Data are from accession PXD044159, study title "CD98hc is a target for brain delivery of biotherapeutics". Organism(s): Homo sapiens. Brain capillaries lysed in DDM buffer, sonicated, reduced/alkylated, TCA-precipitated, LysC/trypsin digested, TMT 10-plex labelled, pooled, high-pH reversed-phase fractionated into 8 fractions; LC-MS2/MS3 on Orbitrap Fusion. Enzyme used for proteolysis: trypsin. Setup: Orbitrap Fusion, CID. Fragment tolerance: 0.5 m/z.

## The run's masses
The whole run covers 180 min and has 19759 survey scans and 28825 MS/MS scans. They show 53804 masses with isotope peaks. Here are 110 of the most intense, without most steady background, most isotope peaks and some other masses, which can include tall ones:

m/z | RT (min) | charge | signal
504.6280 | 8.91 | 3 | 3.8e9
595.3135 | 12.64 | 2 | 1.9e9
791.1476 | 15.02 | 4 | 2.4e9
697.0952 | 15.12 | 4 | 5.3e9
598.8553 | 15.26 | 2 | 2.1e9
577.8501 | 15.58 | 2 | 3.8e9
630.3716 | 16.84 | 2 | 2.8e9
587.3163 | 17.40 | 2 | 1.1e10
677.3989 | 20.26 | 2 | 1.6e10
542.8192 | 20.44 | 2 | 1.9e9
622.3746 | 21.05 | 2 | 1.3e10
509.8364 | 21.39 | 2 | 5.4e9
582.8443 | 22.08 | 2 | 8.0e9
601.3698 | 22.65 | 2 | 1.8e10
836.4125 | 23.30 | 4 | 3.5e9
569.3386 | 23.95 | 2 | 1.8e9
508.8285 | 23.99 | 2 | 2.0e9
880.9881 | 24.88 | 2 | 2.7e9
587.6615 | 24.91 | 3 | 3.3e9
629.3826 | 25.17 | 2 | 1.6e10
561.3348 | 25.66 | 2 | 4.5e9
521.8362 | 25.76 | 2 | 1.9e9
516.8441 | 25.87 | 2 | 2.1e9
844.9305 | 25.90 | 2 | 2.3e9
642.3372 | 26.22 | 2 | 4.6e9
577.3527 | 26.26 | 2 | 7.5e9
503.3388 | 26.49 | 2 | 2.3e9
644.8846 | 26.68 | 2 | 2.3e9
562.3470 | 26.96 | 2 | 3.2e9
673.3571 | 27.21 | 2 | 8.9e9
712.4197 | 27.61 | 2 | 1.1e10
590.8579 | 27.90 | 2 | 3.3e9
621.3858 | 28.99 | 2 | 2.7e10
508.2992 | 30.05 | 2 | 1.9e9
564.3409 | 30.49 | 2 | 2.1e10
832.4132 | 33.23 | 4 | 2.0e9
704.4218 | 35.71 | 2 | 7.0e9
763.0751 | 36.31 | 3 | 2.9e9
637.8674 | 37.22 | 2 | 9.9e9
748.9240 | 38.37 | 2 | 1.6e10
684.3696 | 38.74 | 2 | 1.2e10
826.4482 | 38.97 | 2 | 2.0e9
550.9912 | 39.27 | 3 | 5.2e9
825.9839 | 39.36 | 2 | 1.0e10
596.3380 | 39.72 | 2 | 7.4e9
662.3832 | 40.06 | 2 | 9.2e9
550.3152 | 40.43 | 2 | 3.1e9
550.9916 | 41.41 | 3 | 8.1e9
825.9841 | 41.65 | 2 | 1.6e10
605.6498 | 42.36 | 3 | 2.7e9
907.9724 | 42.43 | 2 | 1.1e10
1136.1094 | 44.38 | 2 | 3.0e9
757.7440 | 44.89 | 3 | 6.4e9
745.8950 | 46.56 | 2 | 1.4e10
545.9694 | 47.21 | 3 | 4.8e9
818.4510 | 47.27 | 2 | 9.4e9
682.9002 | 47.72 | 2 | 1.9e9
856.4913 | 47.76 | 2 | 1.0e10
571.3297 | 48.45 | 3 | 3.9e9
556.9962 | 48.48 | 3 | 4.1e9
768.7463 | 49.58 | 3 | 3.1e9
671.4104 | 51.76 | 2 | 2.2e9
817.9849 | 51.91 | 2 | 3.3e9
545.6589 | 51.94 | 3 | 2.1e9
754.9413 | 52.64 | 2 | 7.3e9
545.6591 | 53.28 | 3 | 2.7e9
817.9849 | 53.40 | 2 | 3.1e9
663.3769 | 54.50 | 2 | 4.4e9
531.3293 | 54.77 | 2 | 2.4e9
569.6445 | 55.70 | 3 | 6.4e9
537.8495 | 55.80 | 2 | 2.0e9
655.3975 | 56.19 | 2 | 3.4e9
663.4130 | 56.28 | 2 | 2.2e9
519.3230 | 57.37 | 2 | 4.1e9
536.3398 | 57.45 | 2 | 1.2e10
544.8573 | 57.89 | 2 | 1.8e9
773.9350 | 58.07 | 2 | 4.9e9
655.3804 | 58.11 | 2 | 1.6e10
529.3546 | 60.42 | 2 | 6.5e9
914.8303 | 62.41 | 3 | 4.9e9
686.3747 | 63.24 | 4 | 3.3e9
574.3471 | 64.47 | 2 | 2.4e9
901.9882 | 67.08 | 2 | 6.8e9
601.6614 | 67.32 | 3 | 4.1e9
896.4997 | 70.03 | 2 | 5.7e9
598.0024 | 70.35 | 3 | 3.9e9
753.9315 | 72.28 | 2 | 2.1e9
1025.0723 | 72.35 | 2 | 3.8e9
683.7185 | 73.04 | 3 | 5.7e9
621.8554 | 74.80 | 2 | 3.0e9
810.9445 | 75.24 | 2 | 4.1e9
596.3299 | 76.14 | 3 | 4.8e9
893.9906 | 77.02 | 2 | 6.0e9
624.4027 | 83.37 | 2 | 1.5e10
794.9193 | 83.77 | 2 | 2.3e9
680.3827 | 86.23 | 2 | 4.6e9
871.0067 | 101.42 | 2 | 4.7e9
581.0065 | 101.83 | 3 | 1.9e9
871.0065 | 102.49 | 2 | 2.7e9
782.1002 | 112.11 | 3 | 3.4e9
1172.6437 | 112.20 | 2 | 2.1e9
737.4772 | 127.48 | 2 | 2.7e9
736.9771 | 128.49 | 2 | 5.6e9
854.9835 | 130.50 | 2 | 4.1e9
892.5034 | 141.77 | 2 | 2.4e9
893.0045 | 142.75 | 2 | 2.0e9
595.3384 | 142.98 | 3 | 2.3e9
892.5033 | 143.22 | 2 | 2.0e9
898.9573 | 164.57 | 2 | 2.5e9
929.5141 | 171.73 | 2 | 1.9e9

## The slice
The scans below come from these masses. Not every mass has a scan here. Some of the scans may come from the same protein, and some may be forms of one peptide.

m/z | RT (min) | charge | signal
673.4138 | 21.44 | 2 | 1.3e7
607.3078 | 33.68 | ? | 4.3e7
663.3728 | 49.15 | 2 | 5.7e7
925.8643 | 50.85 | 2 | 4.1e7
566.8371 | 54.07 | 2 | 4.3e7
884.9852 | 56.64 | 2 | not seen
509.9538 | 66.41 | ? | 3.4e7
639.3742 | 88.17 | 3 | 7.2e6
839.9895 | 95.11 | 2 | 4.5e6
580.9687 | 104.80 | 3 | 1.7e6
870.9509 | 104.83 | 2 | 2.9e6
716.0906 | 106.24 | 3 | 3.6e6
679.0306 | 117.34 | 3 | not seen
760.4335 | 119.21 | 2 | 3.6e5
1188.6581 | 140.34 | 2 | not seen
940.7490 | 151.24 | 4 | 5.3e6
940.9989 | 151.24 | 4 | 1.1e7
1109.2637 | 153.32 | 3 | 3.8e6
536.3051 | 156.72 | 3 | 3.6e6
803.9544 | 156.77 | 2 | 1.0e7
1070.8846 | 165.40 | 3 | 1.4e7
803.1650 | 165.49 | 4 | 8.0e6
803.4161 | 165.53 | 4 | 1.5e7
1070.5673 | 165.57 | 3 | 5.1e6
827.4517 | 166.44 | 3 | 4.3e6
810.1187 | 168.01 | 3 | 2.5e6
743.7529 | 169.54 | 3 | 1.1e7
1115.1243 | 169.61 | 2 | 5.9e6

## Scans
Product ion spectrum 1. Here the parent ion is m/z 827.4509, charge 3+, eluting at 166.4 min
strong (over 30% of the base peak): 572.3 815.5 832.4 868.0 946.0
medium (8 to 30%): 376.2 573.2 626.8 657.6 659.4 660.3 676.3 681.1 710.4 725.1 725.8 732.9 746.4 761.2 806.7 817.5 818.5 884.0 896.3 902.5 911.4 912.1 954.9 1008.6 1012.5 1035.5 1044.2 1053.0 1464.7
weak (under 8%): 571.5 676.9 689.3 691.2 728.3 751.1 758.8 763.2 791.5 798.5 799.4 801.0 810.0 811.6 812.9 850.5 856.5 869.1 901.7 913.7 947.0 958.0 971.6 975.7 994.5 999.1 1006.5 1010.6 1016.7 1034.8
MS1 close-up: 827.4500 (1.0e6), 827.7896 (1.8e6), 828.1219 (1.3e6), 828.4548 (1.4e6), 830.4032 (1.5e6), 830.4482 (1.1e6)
Fragment assignments: {"376.2": "y1", "572.3": "y3", "659.4": "y4", "746.4": "y5", "817.5": "y6", "1016.7": "y8", "1010.6": "b7", "626.8": "b9++", "676.3": "b10++", "1464.7": "b11", "732.9": "b11++", "832.4": "b13++", "868.0": "b14++", "954.9": "b16++", "728.3": "y5-H2O", "799.4": "y6-H2O", "691.2": "b4-H2O", "902.5": "b15-H2O++", "946.0": "b16-H2O++", "994.5": "b17-H2O++", "1044.2": "b18-H2O++", "911.4": "b15++ or a6", "1053.0": "b18++ or y18-H2O++", "573.2": "y3 isotope", "660.3": "y4 isotope"}
Best hit: (+229.16)-QMGYTEAIEVIQAASSPVK(+229.16)
Confidence: 0.90
Source protein: Nuclear factor NF-kappa-B p105 subunit (NFKB1, P19838)

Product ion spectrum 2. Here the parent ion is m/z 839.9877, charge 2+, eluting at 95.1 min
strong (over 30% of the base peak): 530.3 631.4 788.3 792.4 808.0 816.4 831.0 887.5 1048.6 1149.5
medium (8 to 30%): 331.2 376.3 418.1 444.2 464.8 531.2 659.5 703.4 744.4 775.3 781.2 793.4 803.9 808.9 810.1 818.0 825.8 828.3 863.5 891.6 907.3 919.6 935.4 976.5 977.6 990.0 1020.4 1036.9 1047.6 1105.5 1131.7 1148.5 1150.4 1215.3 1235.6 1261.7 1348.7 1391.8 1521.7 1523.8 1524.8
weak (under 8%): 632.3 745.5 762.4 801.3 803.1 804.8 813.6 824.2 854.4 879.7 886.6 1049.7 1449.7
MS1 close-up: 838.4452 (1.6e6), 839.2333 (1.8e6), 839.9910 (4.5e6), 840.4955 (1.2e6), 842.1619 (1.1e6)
Fragment assignments: {"376.3": "y1", "530.3": "y3", "631.4": "y4", "744.4": "y5", "891.6": "y6", "1020.4": "y7", "1148.5": "y8", "1235.6": "y9", "1348.7": "y10", "331.2": "b1", "444.2": "b2", "531.2": "b3", "788.3": "b5", "935.4": "b6", "1048.6": "b7", "1149.5": "b8", "831.0": "prec-H2O++", "632.3": "y4 isotope", "745.5": "y5 isotope", "1049.7": "b7 isotope", "1150.4": "b8 isotope"}
Best hit: (+229.16)-TISQEFLTPGK(+229.16)
Confidence: 0.90
Source protein: Nexilin (NEXN, Q0ZGT2)

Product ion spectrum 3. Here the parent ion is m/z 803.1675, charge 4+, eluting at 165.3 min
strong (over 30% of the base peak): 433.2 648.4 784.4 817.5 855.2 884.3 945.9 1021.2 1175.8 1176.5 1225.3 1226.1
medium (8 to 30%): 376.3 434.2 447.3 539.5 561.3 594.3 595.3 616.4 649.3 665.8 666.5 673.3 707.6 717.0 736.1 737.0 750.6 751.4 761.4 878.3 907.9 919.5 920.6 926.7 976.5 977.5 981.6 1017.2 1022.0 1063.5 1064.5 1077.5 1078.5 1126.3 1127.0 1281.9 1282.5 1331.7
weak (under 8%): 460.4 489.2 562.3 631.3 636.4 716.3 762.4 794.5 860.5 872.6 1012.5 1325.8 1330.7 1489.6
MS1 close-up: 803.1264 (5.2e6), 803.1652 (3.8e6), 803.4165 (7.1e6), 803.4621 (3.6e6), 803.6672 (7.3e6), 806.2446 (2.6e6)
Fragment assignments: {"376.3": "y1", "433.2": "y2", "561.3": "y3", "648.4": "y4", "860.5": "y6", "616.4": "b4", "1282.5": "b9", "1021.2": "b16++", "1126.3": "b18++", "1175.8": "b19++", "1225.3": "b20++", "1281.9": "b21++", "631.3": "y4-NH3", "717.0": "y12-H2O++", "751.4": "a5", "761.4": "y5 or b5-H2O", "434.2": "y2 isotope", "562.3": "y3 isotope", "649.3": "y4 isotope"}
Best hit: (+229.16)-SAVEYNIFEGMEC(+57.02)HGSPLVVISQGK(+229.16)
Confidence: 0.90
Source protein: Dihydropyrimidinase-related protein 1 (CRMP1, Q14194)

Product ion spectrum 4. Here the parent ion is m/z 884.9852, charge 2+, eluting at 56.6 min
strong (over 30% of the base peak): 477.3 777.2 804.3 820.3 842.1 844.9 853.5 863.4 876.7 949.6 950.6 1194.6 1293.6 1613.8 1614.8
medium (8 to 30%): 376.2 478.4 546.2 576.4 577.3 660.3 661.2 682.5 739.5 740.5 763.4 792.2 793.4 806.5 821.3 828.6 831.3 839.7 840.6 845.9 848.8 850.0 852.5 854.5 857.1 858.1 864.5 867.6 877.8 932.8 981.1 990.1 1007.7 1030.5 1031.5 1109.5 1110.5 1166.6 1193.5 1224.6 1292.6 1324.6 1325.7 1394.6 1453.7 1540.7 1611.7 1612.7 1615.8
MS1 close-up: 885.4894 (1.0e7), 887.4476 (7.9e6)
Fragment assignments: {"376.2": "y1", "477.3": "y2", "576.4": "y3", "739.5": "y4", "852.5": "y5", "949.6": "y6", "1109.5": "y7", "1324.6": "y9", "546.2": "b3", "660.3": "b4", "820.3": "b5", "1030.5": "b7", "1193.5": "b8", "1292.6": "b9", "478.4": "y2 isotope", "577.3": "y3 isotope", "821.3": "b5 isotope"}
Best hit: (+229.16)-SQTNC(+57.02)PLYVTK(+229.16)
Confidence: 0.99
Source protein: Dihydropyrimidinase-related protein 3 (DPYSL3, Q14195)

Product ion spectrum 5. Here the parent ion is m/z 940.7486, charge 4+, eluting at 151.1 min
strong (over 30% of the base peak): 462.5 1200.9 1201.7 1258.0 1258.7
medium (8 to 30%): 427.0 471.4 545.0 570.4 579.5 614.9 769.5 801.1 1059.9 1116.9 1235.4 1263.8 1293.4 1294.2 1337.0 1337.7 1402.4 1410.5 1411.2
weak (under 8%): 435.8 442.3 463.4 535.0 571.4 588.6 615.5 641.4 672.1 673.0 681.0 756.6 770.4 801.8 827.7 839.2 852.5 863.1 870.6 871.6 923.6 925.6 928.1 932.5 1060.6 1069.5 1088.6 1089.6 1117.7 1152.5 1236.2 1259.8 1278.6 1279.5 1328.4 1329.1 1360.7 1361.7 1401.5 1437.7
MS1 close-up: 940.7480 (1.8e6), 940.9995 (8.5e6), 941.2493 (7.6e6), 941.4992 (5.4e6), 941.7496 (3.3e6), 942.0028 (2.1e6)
Fragment assignments: {"1278.6": "y11", "1059.9": "y20++", "1116.9": "y21++", "1200.9": "y23++", "801.1": "y23+++", "1258.0": "y24++", "1293.4": "y25++", "1337.0": "y26++", "1410.5": "y27++", "442.3": "b2", "570.4": "b3", "641.4": "b4", "769.5": "b5", "870.6": "b6", "471.4": "b7++", "1088.6": "b8", "545.0": "b8++", "1360.7": "b11", "852.5": "b6-H2O", "923.6": "b7-H2O", "1337.7": "b25-H2O++", "571.4": "b3 isotope", "770.4": "b5 isotope", "871.6": "b6 isotope", "1089.6": "b8 isotope", "1279.5": "y11 isotope", "1361.7": "b11 isotope"}
Best hit: (+229.16)-VIQAQTAFSANPANPAILSEASAPIPHDGNLYPR
Confidence: 0.90
Source protein: Syntenin-1 (SDCBP, O00560)

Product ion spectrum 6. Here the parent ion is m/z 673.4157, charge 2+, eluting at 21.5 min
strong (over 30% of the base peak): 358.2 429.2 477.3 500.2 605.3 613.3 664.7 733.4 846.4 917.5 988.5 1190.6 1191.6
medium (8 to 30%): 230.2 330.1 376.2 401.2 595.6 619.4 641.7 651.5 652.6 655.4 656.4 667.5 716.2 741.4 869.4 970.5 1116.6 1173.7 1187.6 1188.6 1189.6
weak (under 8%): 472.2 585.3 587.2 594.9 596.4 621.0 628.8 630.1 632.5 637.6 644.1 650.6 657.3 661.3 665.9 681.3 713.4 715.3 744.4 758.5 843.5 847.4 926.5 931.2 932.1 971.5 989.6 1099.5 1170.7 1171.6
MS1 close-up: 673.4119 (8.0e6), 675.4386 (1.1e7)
Fragment assignments: {"376.2": "y1", "477.3": "y2", "605.3": "y3", "733.4": "y4", "846.4": "y5", "917.5": "y6", "988.5": "y7", "358.2": "b1", "429.2": "b2", "500.2": "b3", "613.3": "b4", "741.4": "b5", "869.4": "b6", "970.5": "b7", "587.2": "y3-H2O", "715.3": "y4-H2O", "330.1": "a1", "401.2": "a2", "472.2": "a3", "585.3": "a4", "713.4": "a5", "664.7": "prec-H2O++", "847.4": "y5 isotope", "989.6": "y7 isotope"}
Best hit: (+229.16)-QAALQQTK(+229.16)
Confidence: 0.99
Source protein: Nuclear factor NF-kappa-B p105 subunit (NFKB1, P19838)

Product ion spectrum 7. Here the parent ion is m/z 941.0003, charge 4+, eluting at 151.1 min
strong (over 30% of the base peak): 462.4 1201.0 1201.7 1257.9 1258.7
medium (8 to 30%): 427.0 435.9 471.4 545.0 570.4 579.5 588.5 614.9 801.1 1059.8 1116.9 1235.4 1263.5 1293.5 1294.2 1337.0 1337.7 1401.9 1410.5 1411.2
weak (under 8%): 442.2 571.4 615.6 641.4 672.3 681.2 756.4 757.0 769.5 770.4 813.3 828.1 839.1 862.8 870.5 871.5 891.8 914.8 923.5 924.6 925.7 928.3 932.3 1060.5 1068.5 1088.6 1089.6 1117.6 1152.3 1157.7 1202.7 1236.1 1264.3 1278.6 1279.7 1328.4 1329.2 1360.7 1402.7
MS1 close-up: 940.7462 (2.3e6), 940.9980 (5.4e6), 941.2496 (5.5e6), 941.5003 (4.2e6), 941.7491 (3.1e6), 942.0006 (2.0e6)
Fragment assignments: {"1068.5": "y9", "1278.6": "y11", "1059.8": "y20++", "1116.9": "y21++", "1152.3": "y22++", "1201.0": "y23++", "801.1": "y23+++", "1257.9": "y24++", "1293.5": "y25++", "1337.0": "y26++", "1410.5": "y27++", "442.2": "b2", "570.4": "b3", "641.4": "b4", "769.5": "b5", "870.5": "b6", "435.9": "b6++", "471.4": "b7++", "1088.6": "b8", "545.0": "b8++", "588.5": "b9++", "1360.7": "b11", "923.5": "b7-H2O", "1157.7": "b9-H2O", "1337.7": "b25-H2O++", "571.4": "b3 isotope", "770.4": "b5 isotope", "871.5": "b6 isotope", "1089.6": "b8 isotope", "1279.7": "y11 isotope"}
Best hit: (+229.16)-VIQAQTAFSANPANPAILSEASAPIPHDGNLYPR isolated at M+1
Confidence: 0.25
Other contenders: (+229.16)-VIQAQTAFSANPAN(+0.98)PAILSEASAPIPHDGNLYPR (0.10); (+229.16)-VIQAQTAFSANPANPAILSEASAPIPHDGN(+0.98)LYPR (0.05)
Source protein: Syntenin-1 (SDCBP, O00560), if the peptide is right

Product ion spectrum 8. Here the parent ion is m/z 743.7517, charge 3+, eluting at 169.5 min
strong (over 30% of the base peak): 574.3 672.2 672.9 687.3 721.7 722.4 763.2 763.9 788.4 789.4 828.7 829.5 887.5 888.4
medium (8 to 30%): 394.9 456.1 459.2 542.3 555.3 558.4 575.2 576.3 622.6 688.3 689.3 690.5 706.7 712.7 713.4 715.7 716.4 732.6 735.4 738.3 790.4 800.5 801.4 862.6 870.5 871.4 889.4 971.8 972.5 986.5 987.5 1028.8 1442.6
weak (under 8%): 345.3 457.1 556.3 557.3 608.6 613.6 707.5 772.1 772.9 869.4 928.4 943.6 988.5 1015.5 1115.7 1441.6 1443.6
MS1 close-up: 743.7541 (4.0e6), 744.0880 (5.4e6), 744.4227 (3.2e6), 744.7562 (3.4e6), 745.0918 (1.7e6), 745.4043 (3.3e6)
Fragment assignments: {"345.3": "y3", "459.2": "y4", "574.3": "y5", "687.3": "y6", "800.5": "y7", "887.5": "y8", "986.5": "y9", "608.6": "y11++", "1441.6": "y13", "721.7": "y13++", "542.3": "b3", "788.4": "b5", "394.9": "b5++", "1115.7": "b8", "622.6": "b9++", "672.2": "b10++", "715.7": "b11++", "772.1": "b12++", "828.7": "b13++", "971.8": "b16++", "869.4": "y8-H2O", "870.5": "y8-NH3", "613.6": "b9-H2O++", "763.2": "b12-H2O++"}
Best hit: (+229.16)-ALQFVPETQVSLLDNGLR
Confidence: 0.99
Source protein: Cytochrome b-c1 complex subunit 1, mitochondrial (UQCRC1, P31930)

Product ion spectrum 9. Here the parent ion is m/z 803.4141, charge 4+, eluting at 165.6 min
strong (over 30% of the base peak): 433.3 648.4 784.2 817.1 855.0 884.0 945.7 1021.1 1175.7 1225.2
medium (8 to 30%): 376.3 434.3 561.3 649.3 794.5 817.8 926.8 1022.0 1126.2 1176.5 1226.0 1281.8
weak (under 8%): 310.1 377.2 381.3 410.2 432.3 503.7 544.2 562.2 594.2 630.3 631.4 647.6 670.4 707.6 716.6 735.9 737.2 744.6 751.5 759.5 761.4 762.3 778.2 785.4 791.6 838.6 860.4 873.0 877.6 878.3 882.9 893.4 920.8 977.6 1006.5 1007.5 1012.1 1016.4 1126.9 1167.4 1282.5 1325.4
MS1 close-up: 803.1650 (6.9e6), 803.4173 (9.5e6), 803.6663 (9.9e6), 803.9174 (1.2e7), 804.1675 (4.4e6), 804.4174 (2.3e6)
Fragment assignments: {"376.3": "y1", "433.3": "y2", "561.3": "y3", "648.4": "y4", "893.4": "b6", "1006.5": "b7", "1282.5": "b9", "977.6": "b15++", "1021.1": "b16++", "1126.2": "b18++", "1175.7": "b19++", "1225.2": "b20++", "1281.8": "b21++", "630.3": "y4-H2O", "631.4": "y4-NH3", "377.2": "y1 isotope", "434.3": "y2 isotope", "562.2": "y3 isotope", "649.3": "y4 isotope", "1007.5": "b7 isotope"}
Best hit: (+229.16)-SAVEYNIFEGMEC(+57.02)HGSPLVVISQGK(+229.16) isolated at M+1
Confidence: 0.99
Source protein: Dihydropyrimidinase-related protein 1 (CRMP1, Q14194)

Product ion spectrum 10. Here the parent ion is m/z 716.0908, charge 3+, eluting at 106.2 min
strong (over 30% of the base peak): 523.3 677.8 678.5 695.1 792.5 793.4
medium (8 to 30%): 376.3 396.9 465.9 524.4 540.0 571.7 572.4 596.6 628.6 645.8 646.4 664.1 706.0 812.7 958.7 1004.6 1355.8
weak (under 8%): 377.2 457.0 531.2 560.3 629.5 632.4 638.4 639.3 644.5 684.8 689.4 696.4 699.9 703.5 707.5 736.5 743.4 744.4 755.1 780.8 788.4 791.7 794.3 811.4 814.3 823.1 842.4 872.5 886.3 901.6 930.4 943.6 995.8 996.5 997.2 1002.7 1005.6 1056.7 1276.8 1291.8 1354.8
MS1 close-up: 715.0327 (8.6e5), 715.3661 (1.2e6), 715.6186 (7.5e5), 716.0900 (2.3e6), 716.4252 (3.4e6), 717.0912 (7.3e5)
Fragment assignments: {"376.3": "y1", "523.3": "y2", "638.4": "y3", "792.5": "y5", "396.9": "y5++", "1004.6": "y7", "560.3": "y8++", "930.4": "b4", "465.9": "b4++", "571.7": "b6++", "628.6": "b7++", "1354.8": "b8", "677.8": "b8++", "755.1": "b10++", "812.7": "b11++", "524.4": "y2 isotope", "639.3": "y3 isotope", "793.4": "y5 isotope", "1005.6": "y7 isotope"}
Best hit: (+229.16)-M(+15.99)K(+229.16)PVPDLVPGN(+0.98)FK(+229.16)
Confidence: 0.85
Other contenders: (+229.16)-MK(+229.16)P(+15.99)VPDLVPGN(+0.98)FK(+229.16) (0.10)
These differ only in where the modification sits.
Source protein: Fibrinogen alpha chain (FGA, P02671)

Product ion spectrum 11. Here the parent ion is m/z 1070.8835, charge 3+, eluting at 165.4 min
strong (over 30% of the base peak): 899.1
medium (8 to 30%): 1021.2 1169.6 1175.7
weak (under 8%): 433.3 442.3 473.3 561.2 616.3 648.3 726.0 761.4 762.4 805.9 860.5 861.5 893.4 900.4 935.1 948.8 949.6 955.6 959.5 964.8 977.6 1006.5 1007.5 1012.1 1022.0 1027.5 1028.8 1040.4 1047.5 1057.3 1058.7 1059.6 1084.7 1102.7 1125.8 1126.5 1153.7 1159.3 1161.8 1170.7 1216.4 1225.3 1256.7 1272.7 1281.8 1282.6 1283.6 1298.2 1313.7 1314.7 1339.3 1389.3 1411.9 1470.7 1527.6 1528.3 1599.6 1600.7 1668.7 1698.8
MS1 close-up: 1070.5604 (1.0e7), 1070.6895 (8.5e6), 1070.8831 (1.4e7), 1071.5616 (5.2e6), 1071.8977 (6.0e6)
Fragment assignments: {"648.3": "y4", "761.4": "y5", "860.5": "y6", "959.5": "y7", "1169.6": "y9", "1256.7": "y10", "1313.7": "y11", "1006.5": "b7", "1282.6": "b9", "948.8": "b14++", "977.6": "b15++", "1021.2": "b16++", "1126.5": "b18++", "1175.7": "b19++", "1225.3": "b20++", "1281.8": "b21++", "1012.1": "b16-H2O++", "762.4": "y5 isotope", "861.5": "y6 isotope", "1007.5": "b7 isotope", "1170.7": "y9 isotope", "1283.6": "b9 isotope", "1314.7": "y11 isotope"}
Best hit: (+229.16)-SAVEYNIFEGMEC(+57.02)HGSPLVVISQGK(+229.16) isolated at M+1
Confidence: 0.99
Source protein: Dihydropyrimidinase-related protein 1 (CRMP1, Q14194)

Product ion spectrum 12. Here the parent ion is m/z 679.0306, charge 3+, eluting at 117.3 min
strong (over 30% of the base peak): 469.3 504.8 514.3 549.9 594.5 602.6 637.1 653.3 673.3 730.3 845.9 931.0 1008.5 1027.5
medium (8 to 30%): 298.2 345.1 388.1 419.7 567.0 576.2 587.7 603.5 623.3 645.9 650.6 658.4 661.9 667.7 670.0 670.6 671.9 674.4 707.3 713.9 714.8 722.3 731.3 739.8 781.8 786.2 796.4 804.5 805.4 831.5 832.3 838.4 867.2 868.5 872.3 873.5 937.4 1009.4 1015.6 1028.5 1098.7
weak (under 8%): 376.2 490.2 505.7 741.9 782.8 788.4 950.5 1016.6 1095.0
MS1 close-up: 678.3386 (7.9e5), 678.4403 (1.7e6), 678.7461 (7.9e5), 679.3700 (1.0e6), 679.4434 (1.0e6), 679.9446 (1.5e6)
Fragment assignments: {"345.1": "y3", "673.3": "y6", "730.3": "y7", "831.5": "y8", "1027.5": "y10", "514.3": "y10++", "1098.7": "y11", "549.9": "y11++", "707.3": "b4", "838.4": "b5", "937.4": "b6", "1008.5": "b7", "504.8": "b7++", "602.6": "b9++", "653.3": "b10++", "796.4": "b13++", "845.9": "b14++", "931.0": "b16++", "674.4": "y6 isotope", "731.3": "y7 isotope", "832.3": "y8 isotope", "1009.4": "b7 isotope", "1028.5": "y10 isotope"}
Best hit: (+229.16)-SINYMVAPVTGNDVGIR
Confidence: 0.99
Source protein: Syntenin-1 (SDCBP, O00560)

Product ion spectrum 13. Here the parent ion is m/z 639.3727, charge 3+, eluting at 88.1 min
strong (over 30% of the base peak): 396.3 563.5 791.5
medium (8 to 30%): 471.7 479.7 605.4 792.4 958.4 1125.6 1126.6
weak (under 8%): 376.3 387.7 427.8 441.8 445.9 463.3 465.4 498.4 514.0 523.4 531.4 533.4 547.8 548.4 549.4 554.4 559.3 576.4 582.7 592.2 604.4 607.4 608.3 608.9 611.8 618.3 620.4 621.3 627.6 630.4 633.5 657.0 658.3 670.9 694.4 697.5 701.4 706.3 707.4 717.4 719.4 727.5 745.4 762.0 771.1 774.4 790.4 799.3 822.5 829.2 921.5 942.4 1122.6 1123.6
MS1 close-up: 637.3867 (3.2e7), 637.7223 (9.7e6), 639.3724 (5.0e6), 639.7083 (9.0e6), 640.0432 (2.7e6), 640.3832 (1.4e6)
Relative to scan 10, this peptide measures about 230.15 Da lighter. Recurring here: that scan's y1 and y2. Shifted by that mass, divided by the ion's charge: scan 10's b7++ to 514.0.
Fragment assignments: {"376.3": "y1", "523.4": "y2", "694.4": "y4", "791.5": "y5", "396.3": "y5++", "445.9": "y6++", "608.3": "y9++", "701.4": "b4", "514.0": "b7++", "1125.6": "b8", "563.5": "b8++", "771.1": "b12++", "620.4": "y3-NH3", "621.3": "y3-NH3 isotope", "792.4": "y5 isotope", "1126.6": "b8 isotope"}
Best hit: M(+15.99)K(+229.16)PVPDLVPGNFK(+229.16)
Confidence: 0.95
Source protein: Fibrinogen alpha chain (FGA, P02671)

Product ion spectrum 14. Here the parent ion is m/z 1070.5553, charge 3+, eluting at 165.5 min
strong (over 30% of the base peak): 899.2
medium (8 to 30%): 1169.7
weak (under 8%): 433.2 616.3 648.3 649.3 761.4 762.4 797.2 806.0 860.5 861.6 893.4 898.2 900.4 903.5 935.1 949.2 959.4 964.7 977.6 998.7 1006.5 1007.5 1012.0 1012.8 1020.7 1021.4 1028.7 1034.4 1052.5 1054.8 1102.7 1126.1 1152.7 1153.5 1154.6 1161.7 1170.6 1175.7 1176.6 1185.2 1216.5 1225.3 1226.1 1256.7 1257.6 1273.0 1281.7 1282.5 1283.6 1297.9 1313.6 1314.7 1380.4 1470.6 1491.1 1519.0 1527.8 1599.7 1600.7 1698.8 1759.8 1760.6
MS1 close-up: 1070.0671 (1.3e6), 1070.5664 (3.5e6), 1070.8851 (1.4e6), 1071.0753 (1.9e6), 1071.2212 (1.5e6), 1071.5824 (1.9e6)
Same neutral mass as scan 3, in a different charge state and at about the same time. The peaks in common include scan 3's b9, b16++, b18++, b19++, b20++, b21++, y4 and y6.
Fragment assignments: {"648.3": "y4", "761.4": "y5", "860.5": "y6", "1169.7": "y9", "1256.7": "y10", "1313.6": "y11", "964.7": "y16++", "1102.7": "y18++", "893.4": "b6", "1006.5": "b7", "1153.5": "b8", "1282.5": "b9", "1470.6": "b11", "1599.7": "b12", "1759.8": "b13", "977.6": "b15++", "1021.4": "b16++", "1126.1": "b18++", "1175.7": "b19++", "1225.3": "b20++", "1281.7": "b21++", "1012.0": "b16-H2O++", "649.3": "y4 isotope", "762.4": "y5 isotope", "861.6": "y6 isotope", "1007.5": "b7 isotope", "1154.6": "b8 isotope", "1170.6": "y9 isotope", "1257.6": "y10 isotope", "1283.6": "b9 isotope", "1314.7": "y11 isotope", "1600.7": "b12 isotope", "1760.6": "b13 isotope"}
Best hit: (+229.16)-SAVEYNIFEGMEC(+57.02)HGSPLVVISQGK(+229.16)
Confidence: 0.99
Source protein: Dihydropyrimidinase-related protein 1 (CRMP1, Q14194)

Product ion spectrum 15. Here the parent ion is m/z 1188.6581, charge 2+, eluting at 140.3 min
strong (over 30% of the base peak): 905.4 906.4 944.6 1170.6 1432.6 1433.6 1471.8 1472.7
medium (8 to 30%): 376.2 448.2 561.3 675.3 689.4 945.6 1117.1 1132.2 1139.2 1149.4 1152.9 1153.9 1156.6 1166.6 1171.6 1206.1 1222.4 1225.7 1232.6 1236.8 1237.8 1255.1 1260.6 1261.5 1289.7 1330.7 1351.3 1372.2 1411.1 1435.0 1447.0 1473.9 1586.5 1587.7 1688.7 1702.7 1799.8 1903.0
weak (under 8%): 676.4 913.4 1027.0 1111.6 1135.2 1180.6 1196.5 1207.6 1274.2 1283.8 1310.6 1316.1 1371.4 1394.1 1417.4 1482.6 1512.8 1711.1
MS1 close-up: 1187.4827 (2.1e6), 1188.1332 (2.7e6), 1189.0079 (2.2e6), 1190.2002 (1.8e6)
Fragment assignments: {"376.2": "y1", "675.3": "y4", "944.6": "y7", "1260.6": "y10", "1471.8": "y12", "448.2": "b2", "561.3": "b3", "689.4": "b4", "905.4": "b6", "1432.6": "b11", "1156.6": "y9-NH3", "1180.6": "prec-NH3++", "906.4": "b6 isotope", "945.6": "y7 isotope", "1261.5": "y10 isotope", "1433.6": "b11 isotope"}
Best hit: (+229.16)-FAIQTDPNSNDGLVTVVK(+229.16)
Confidence: 0.99
Source protein: Cadherin-2 (CDH2, P19022)

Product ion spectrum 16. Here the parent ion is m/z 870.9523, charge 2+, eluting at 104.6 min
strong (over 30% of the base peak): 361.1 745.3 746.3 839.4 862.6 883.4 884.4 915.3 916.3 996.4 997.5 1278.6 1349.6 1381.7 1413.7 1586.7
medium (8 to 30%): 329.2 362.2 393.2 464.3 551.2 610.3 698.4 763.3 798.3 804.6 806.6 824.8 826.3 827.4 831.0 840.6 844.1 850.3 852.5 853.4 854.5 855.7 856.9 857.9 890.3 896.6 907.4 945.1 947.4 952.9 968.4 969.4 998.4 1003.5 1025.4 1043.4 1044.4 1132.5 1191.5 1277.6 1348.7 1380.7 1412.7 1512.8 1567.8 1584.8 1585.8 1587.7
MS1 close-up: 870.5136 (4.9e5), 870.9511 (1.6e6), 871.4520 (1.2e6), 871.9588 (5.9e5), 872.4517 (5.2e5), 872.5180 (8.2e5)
Fragment assignments: {"361.1": "y2", "745.3": "y6", "915.3": "y8", "1043.4": "y9", "1277.6": "y11", "1348.7": "y12", "393.2": "b1", "464.3": "b2", "551.2": "b3", "698.4": "b4", "826.3": "b5", "883.4": "b6", "996.4": "b7", "1380.7": "b11", "798.3": "a5", "362.2": "y2 isotope"}
Best hit: (+229.16)-YASFQGIPSAEWR
Confidence: 0.99
Source protein: LHFPL tetraspan subfamily member 6 protein (LHFPL6, Q9Y693)

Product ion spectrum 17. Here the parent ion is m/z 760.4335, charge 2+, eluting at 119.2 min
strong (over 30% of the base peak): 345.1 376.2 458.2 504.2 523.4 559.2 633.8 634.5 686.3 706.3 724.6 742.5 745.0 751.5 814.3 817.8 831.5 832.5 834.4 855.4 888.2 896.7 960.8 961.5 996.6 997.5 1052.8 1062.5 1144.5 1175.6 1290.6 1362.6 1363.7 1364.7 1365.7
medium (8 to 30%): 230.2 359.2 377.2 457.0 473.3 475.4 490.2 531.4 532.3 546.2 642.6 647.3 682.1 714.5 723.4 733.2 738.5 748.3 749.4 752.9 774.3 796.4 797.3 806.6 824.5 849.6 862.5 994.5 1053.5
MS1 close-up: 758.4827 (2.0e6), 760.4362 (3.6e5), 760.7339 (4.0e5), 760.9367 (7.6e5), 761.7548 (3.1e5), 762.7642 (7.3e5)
Fragment assignments: {"376.2": "y1", "523.4": "y2", "686.3": "y3", "814.3": "y4", "961.5": "y5", "1062.5": "y6", "1175.6": "y7", "345.1": "b1", "458.2": "b2", "559.2": "b3", "706.3": "b4", "834.4": "b5", "1144.5": "b7", "359.2": "y1-NH3", "531.4": "a3", "751.5": "prec-H2O++", "377.2": "y1 isotope"}
Best hit: (+229.16)-DITFQYFK(+229.16)
Confidence: 0.99
Source protein: Calcipressin-1 (RCAN1, P53805)

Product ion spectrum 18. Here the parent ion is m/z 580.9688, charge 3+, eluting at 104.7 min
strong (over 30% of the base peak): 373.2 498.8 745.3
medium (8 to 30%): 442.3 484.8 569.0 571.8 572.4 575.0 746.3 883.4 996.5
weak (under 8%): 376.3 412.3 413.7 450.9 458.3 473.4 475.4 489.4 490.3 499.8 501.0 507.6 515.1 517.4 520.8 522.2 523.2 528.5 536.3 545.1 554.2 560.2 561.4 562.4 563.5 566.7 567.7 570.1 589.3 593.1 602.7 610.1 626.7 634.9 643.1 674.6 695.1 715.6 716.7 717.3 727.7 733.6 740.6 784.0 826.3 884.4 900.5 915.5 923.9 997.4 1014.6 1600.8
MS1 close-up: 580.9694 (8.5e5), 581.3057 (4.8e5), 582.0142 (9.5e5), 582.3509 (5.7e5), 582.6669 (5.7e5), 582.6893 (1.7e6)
Same neutral mass as scan 16, in a different charge state and at about the same time. Recurring here: that scan's b5, b6, b7, y6 and y8.
Fragment assignments: {"561.4": "y4", "745.3": "y6", "373.2": "y6++", "915.5": "y8", "458.3": "y8++", "522.2": "y9++", "826.3": "b5", "883.4": "b6", "442.3": "b6++", "996.5": "b7", "498.8": "b7++", "784.0": "b12++", "523.2": "a3", "575.0": "prec-H2O+++", "746.3": "y6 isotope", "884.4": "b6 isotope", "997.4": "b7 isotope"}
Best hit: (+229.16)-YASFQGIPSAEWR
Confidence: 0.99
Source protein: LHFPL tetraspan subfamily member 6 protein (LHFPL6, Q9Y693)

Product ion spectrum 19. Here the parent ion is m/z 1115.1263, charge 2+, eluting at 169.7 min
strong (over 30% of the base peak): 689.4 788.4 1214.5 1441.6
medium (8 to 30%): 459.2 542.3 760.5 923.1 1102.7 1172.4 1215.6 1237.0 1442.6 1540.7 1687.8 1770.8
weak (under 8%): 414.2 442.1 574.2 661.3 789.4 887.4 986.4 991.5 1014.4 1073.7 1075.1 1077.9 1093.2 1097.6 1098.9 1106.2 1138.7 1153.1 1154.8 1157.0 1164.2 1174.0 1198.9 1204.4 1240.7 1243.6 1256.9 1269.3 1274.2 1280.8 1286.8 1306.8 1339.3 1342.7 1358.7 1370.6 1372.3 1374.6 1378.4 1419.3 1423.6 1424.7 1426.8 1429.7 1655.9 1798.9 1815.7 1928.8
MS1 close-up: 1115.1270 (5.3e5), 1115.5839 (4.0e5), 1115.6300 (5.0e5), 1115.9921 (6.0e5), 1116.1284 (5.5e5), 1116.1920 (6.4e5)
The same neutral mass as scan 8, at another charge and at about the same time. Shared peaks include that scan's b3, b5, y4, y5, y8 and y13.
Fragment assignments: {"459.2": "y4", "574.2": "y5", "887.4": "y8", "1215.6": "y11", "1441.6": "y13", "1540.7": "y14", "1687.8": "y15", "1815.7": "y16", "1928.8": "y17", "414.2": "b2", "542.3": "b3", "689.4": "b4", "788.4": "b5", "1014.4": "b7", "1243.6": "b9", "1342.7": "b10", "1429.7": "b11", "1655.9": "b13", "1770.8": "b14", "442.1": "y4-NH3", "1423.6": "y13-H2O", "1798.9": "y16-NH3", "661.3": "a4", "760.5": "a5", "1106.2": "prec-H2O++", "789.4": "b5 isotope", "1442.6": "y13 isotope"}
Best hit: (+229.16)-ALQFVPETQVSLLDNGLR
Confidence: 0.99
Source protein: Cytochrome b-c1 complex subunit 1, mitochondrial (UQCRC1, P31930)

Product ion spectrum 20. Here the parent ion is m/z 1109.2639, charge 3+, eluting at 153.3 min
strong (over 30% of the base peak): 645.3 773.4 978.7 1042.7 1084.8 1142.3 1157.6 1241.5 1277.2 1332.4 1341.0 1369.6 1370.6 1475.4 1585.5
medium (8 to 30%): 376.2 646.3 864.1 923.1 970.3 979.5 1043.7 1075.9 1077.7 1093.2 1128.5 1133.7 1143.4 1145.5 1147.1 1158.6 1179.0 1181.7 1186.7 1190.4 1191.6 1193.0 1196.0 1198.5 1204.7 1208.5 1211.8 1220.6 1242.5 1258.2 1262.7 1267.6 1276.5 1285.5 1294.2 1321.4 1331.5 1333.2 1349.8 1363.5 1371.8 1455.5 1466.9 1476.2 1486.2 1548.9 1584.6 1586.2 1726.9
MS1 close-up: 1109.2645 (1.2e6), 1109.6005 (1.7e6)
Fragment assignments: {"376.2": "y1", "1157.6": "y7", "1369.6": "y9", "1726.9": "y10", "864.1": "y10++", "1276.5": "y18++", "1341.0": "y19++", "1455.5": "y21++", "645.3": "b4", "773.4": "b5", "1128.5": "b9", "1241.5": "b10", "978.7": "b14++", "1084.8": "b16++", "1142.3": "b17++", "1198.5": "b18++", "1262.7": "b19++", "1475.4": "b22++", "1147.1": "y15-H2O++", "1042.7": "y13++ or y6", "646.3": "b4 isotope", "1158.6": "y7 isotope", "1242.5": "b10 isotope", "1370.6": "y9 isotope"}
Best hit: (+229.16)-SVNDQPSGNLPFLK(+229.16)PDDIQYFDK(+229.16) isolated at M+1
Confidence: 0.90
Source protein: Splicing factor 3B subunit 1 (SF3B1, O75533)

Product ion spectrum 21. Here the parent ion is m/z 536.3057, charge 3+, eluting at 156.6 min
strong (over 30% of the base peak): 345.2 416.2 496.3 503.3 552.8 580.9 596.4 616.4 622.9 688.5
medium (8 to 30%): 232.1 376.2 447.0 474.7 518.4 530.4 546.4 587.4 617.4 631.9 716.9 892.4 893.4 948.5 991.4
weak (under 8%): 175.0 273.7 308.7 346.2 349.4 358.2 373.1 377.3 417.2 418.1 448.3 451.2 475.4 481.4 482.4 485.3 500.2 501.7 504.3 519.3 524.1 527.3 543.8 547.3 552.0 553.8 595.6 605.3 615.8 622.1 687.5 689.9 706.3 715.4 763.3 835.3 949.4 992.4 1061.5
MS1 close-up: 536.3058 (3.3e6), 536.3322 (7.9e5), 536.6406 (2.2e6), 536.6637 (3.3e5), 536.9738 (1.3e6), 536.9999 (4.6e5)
Fragment assignments: {"175.0": "y1", "232.1": "y2", "416.2": "y4", "503.3": "y5", "616.4": "y6", "308.7": "y6++", "715.4": "y7", "358.2": "y7++", "451.2": "y9++", "501.7": "y10++", "605.3": "b3", "706.3": "b4", "892.4": "b6", "447.0": "b6++", "991.4": "b7", "496.3": "b7++", "552.8": "b8++", "596.4": "b9++", "688.5": "b11++", "716.9": "b12++", "485.3": "y5-H2O", "543.8": "b8-H2O++", "345.2": "y3 or b1", "587.4": "b9-H2O++ or b3-H2O", "622.9": "b10-H2O++ or y12-H2O++", "631.9": "y12++ or b10++", "530.4": "prec-H2O+++", "417.2": "y4 isotope", "504.3": "y5 isotope", "617.4": "y6 isotope", "893.4": "b6 isotope", "992.4": "b7 isotope"}
Best hit: (+229.16)-DFITGEVISALGR
Confidence: 0.99
Source protein: Actin-binding LIM protein 3 (ABLIM3, O94929)

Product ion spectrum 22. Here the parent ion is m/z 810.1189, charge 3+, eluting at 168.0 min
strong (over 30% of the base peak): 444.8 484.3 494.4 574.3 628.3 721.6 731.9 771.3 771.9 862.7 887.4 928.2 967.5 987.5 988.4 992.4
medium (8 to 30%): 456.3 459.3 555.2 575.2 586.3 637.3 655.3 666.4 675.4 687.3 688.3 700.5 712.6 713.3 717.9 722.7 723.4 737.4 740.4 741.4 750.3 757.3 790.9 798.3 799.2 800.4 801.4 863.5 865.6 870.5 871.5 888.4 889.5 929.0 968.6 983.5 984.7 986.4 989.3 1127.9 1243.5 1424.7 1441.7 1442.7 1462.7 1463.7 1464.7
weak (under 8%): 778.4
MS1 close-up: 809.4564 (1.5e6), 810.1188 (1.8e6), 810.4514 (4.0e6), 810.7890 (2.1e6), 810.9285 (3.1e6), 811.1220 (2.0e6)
Compared with scan 19, the neutral mass is about 199.10 Da heavier. The peaks in common include scan 19's y4, y5, y8 and y13. Shifted by that mass: that scan's b3 to 741.4 (b5 here), b5 to 987.5 (b7 here).
Fragment assignments: {"459.3": "y4", "574.3": "y5", "687.3": "y6", "800.4": "y7", "887.4": "y8", "986.4": "y9", "1441.7": "y13", "721.6": "y13++", "741.4": "b5", "987.5": "b7", "771.9": "b12++", "928.2": "b15++", "1127.9": "b19++", "723.4": "b5-H2O", "862.7": "b14-H2O++", "870.5": "b6-H2O or y8-NH3", "1424.7": "b11-H2O or y13-NH3", "575.2": "y5 isotope", "688.3": "y6 isotope", "988.4": "b7 isotope"}
Best hit: (+229.16)-AQALQFVPETQVSLLDNGLR
Confidence: 0.90
Source protein: Cytochrome b-c1 complex subunit 1, mitochondrial (UQCRC1, P31930)

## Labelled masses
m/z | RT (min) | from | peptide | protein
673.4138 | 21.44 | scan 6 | (+229.16)-QAALQQTK(+229.16) | NFKB1
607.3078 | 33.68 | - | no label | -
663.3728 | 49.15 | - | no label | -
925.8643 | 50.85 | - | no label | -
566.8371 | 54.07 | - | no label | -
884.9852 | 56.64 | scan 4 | (+229.16)-SQTNC(+57.02)PLYVTK(+229.16) | DPYSL3
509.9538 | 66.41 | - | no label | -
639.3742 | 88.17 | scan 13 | M(+15.99)K(+229.16)PVPDLVPGNFK(+229.16) | FGA
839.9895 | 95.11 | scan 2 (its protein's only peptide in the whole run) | (+229.16)-TISQEFLTPGK(+229.16) | NEXN (rests on one peptide)
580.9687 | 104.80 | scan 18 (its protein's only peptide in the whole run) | (+229.16)-YASFQGIPSAEWR | LHFPL6 (rests on one peptide)
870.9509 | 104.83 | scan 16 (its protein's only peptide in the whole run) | (+229.16)-YASFQGIPSAEWR | LHFPL6 (rests on one peptide)
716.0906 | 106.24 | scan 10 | (+229.16)-M(+15.99)K(+229.16)PVPDLVPGN(+0.98)FK(+229.16) (site uncertain) | FGA
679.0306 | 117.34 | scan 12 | (+229.16)-SINYMVAPVTGNDVGIR | SDCBP
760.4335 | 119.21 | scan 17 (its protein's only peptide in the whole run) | (+229.16)-DITFQYFK(+229.16) | RCAN1 (rests on one peptide)
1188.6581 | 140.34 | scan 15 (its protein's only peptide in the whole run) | (+229.16)-FAIQTDPNSNDGLVTVVK(+229.16) | CDH2 (rests on one peptide)
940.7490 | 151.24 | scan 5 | (+229.16)-VIQAQTAFSANPANPAILSEASAPIPHDGNLYPR | SDCBP
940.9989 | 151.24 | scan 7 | (+229.16)-VIQAQTAFSANPANPAILSEASAPIPHDGNLYPR isolated at M+1 (only a guess) | SDCBP, if the peptide is right
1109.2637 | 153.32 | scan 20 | (+229.16)-SVNDQPSGNLPFLK(+229.16)PDDIQYFDK(+229.16) isolated at M+1 | SF3B1
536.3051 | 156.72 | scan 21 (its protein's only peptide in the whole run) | (+229.16)-DFITGEVISALGR | ABLIM3 (rests on one peptide)
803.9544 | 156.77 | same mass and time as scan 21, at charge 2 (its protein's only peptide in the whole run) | (+229.16)-DFITGEVISALGR | ABLIM3 (rests on one peptide)
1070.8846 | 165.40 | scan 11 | (+229.16)-SAVEYNIFEGMEC(+57.02)HGSPLVVISQGK(+229.16) isolated at M+1 | CRMP1
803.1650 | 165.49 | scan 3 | (+229.16)-SAVEYNIFEGMEC(+57.02)HGSPLVVISQGK(+229.16) | CRMP1
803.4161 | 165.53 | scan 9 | (+229.16)-SAVEYNIFEGMEC(+57.02)HGSPLVVISQGK(+229.16) isolated at M+1 | CRMP1
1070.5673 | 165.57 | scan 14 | (+229.16)-SAVEYNIFEGMEC(+57.02)HGSPLVVISQGK(+229.16) | CRMP1
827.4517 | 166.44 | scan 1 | (+229.16)-QMGYTEAIEVIQAASSPVK(+229.16) | NFKB1
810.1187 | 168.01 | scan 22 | (+229.16)-AQALQFVPETQVSLLDNGLR | UQCRC1
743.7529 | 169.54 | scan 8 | (+229.16)-ALQFVPETQVSLLDNGLR | UQCRC1
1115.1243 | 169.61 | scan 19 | (+229.16)-ALQFVPETQVSLLDNGLR | UQCRC1

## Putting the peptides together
- Scans 1 and 6: 2 peptides of Nuclear factor NF-kappa-B p105 subunit (NFKB1, P19838). These scans cover residues 198-205 and 878-896 of its 968 residues.
- Scans 5 and 12: 2 peptides of Syntenin-1 (SDCBP, O00560). These scans cover residues 15-48 and 88-104 of its 298 residues. Scan 7 may belong here too.
- Scans 8, 19 and 22: 2 peptides of Cytochrome b-c1 complex subunit 1, mitochondrial (UQCRC1, P31930). These scans cover residues 39-58 of its 480 residues.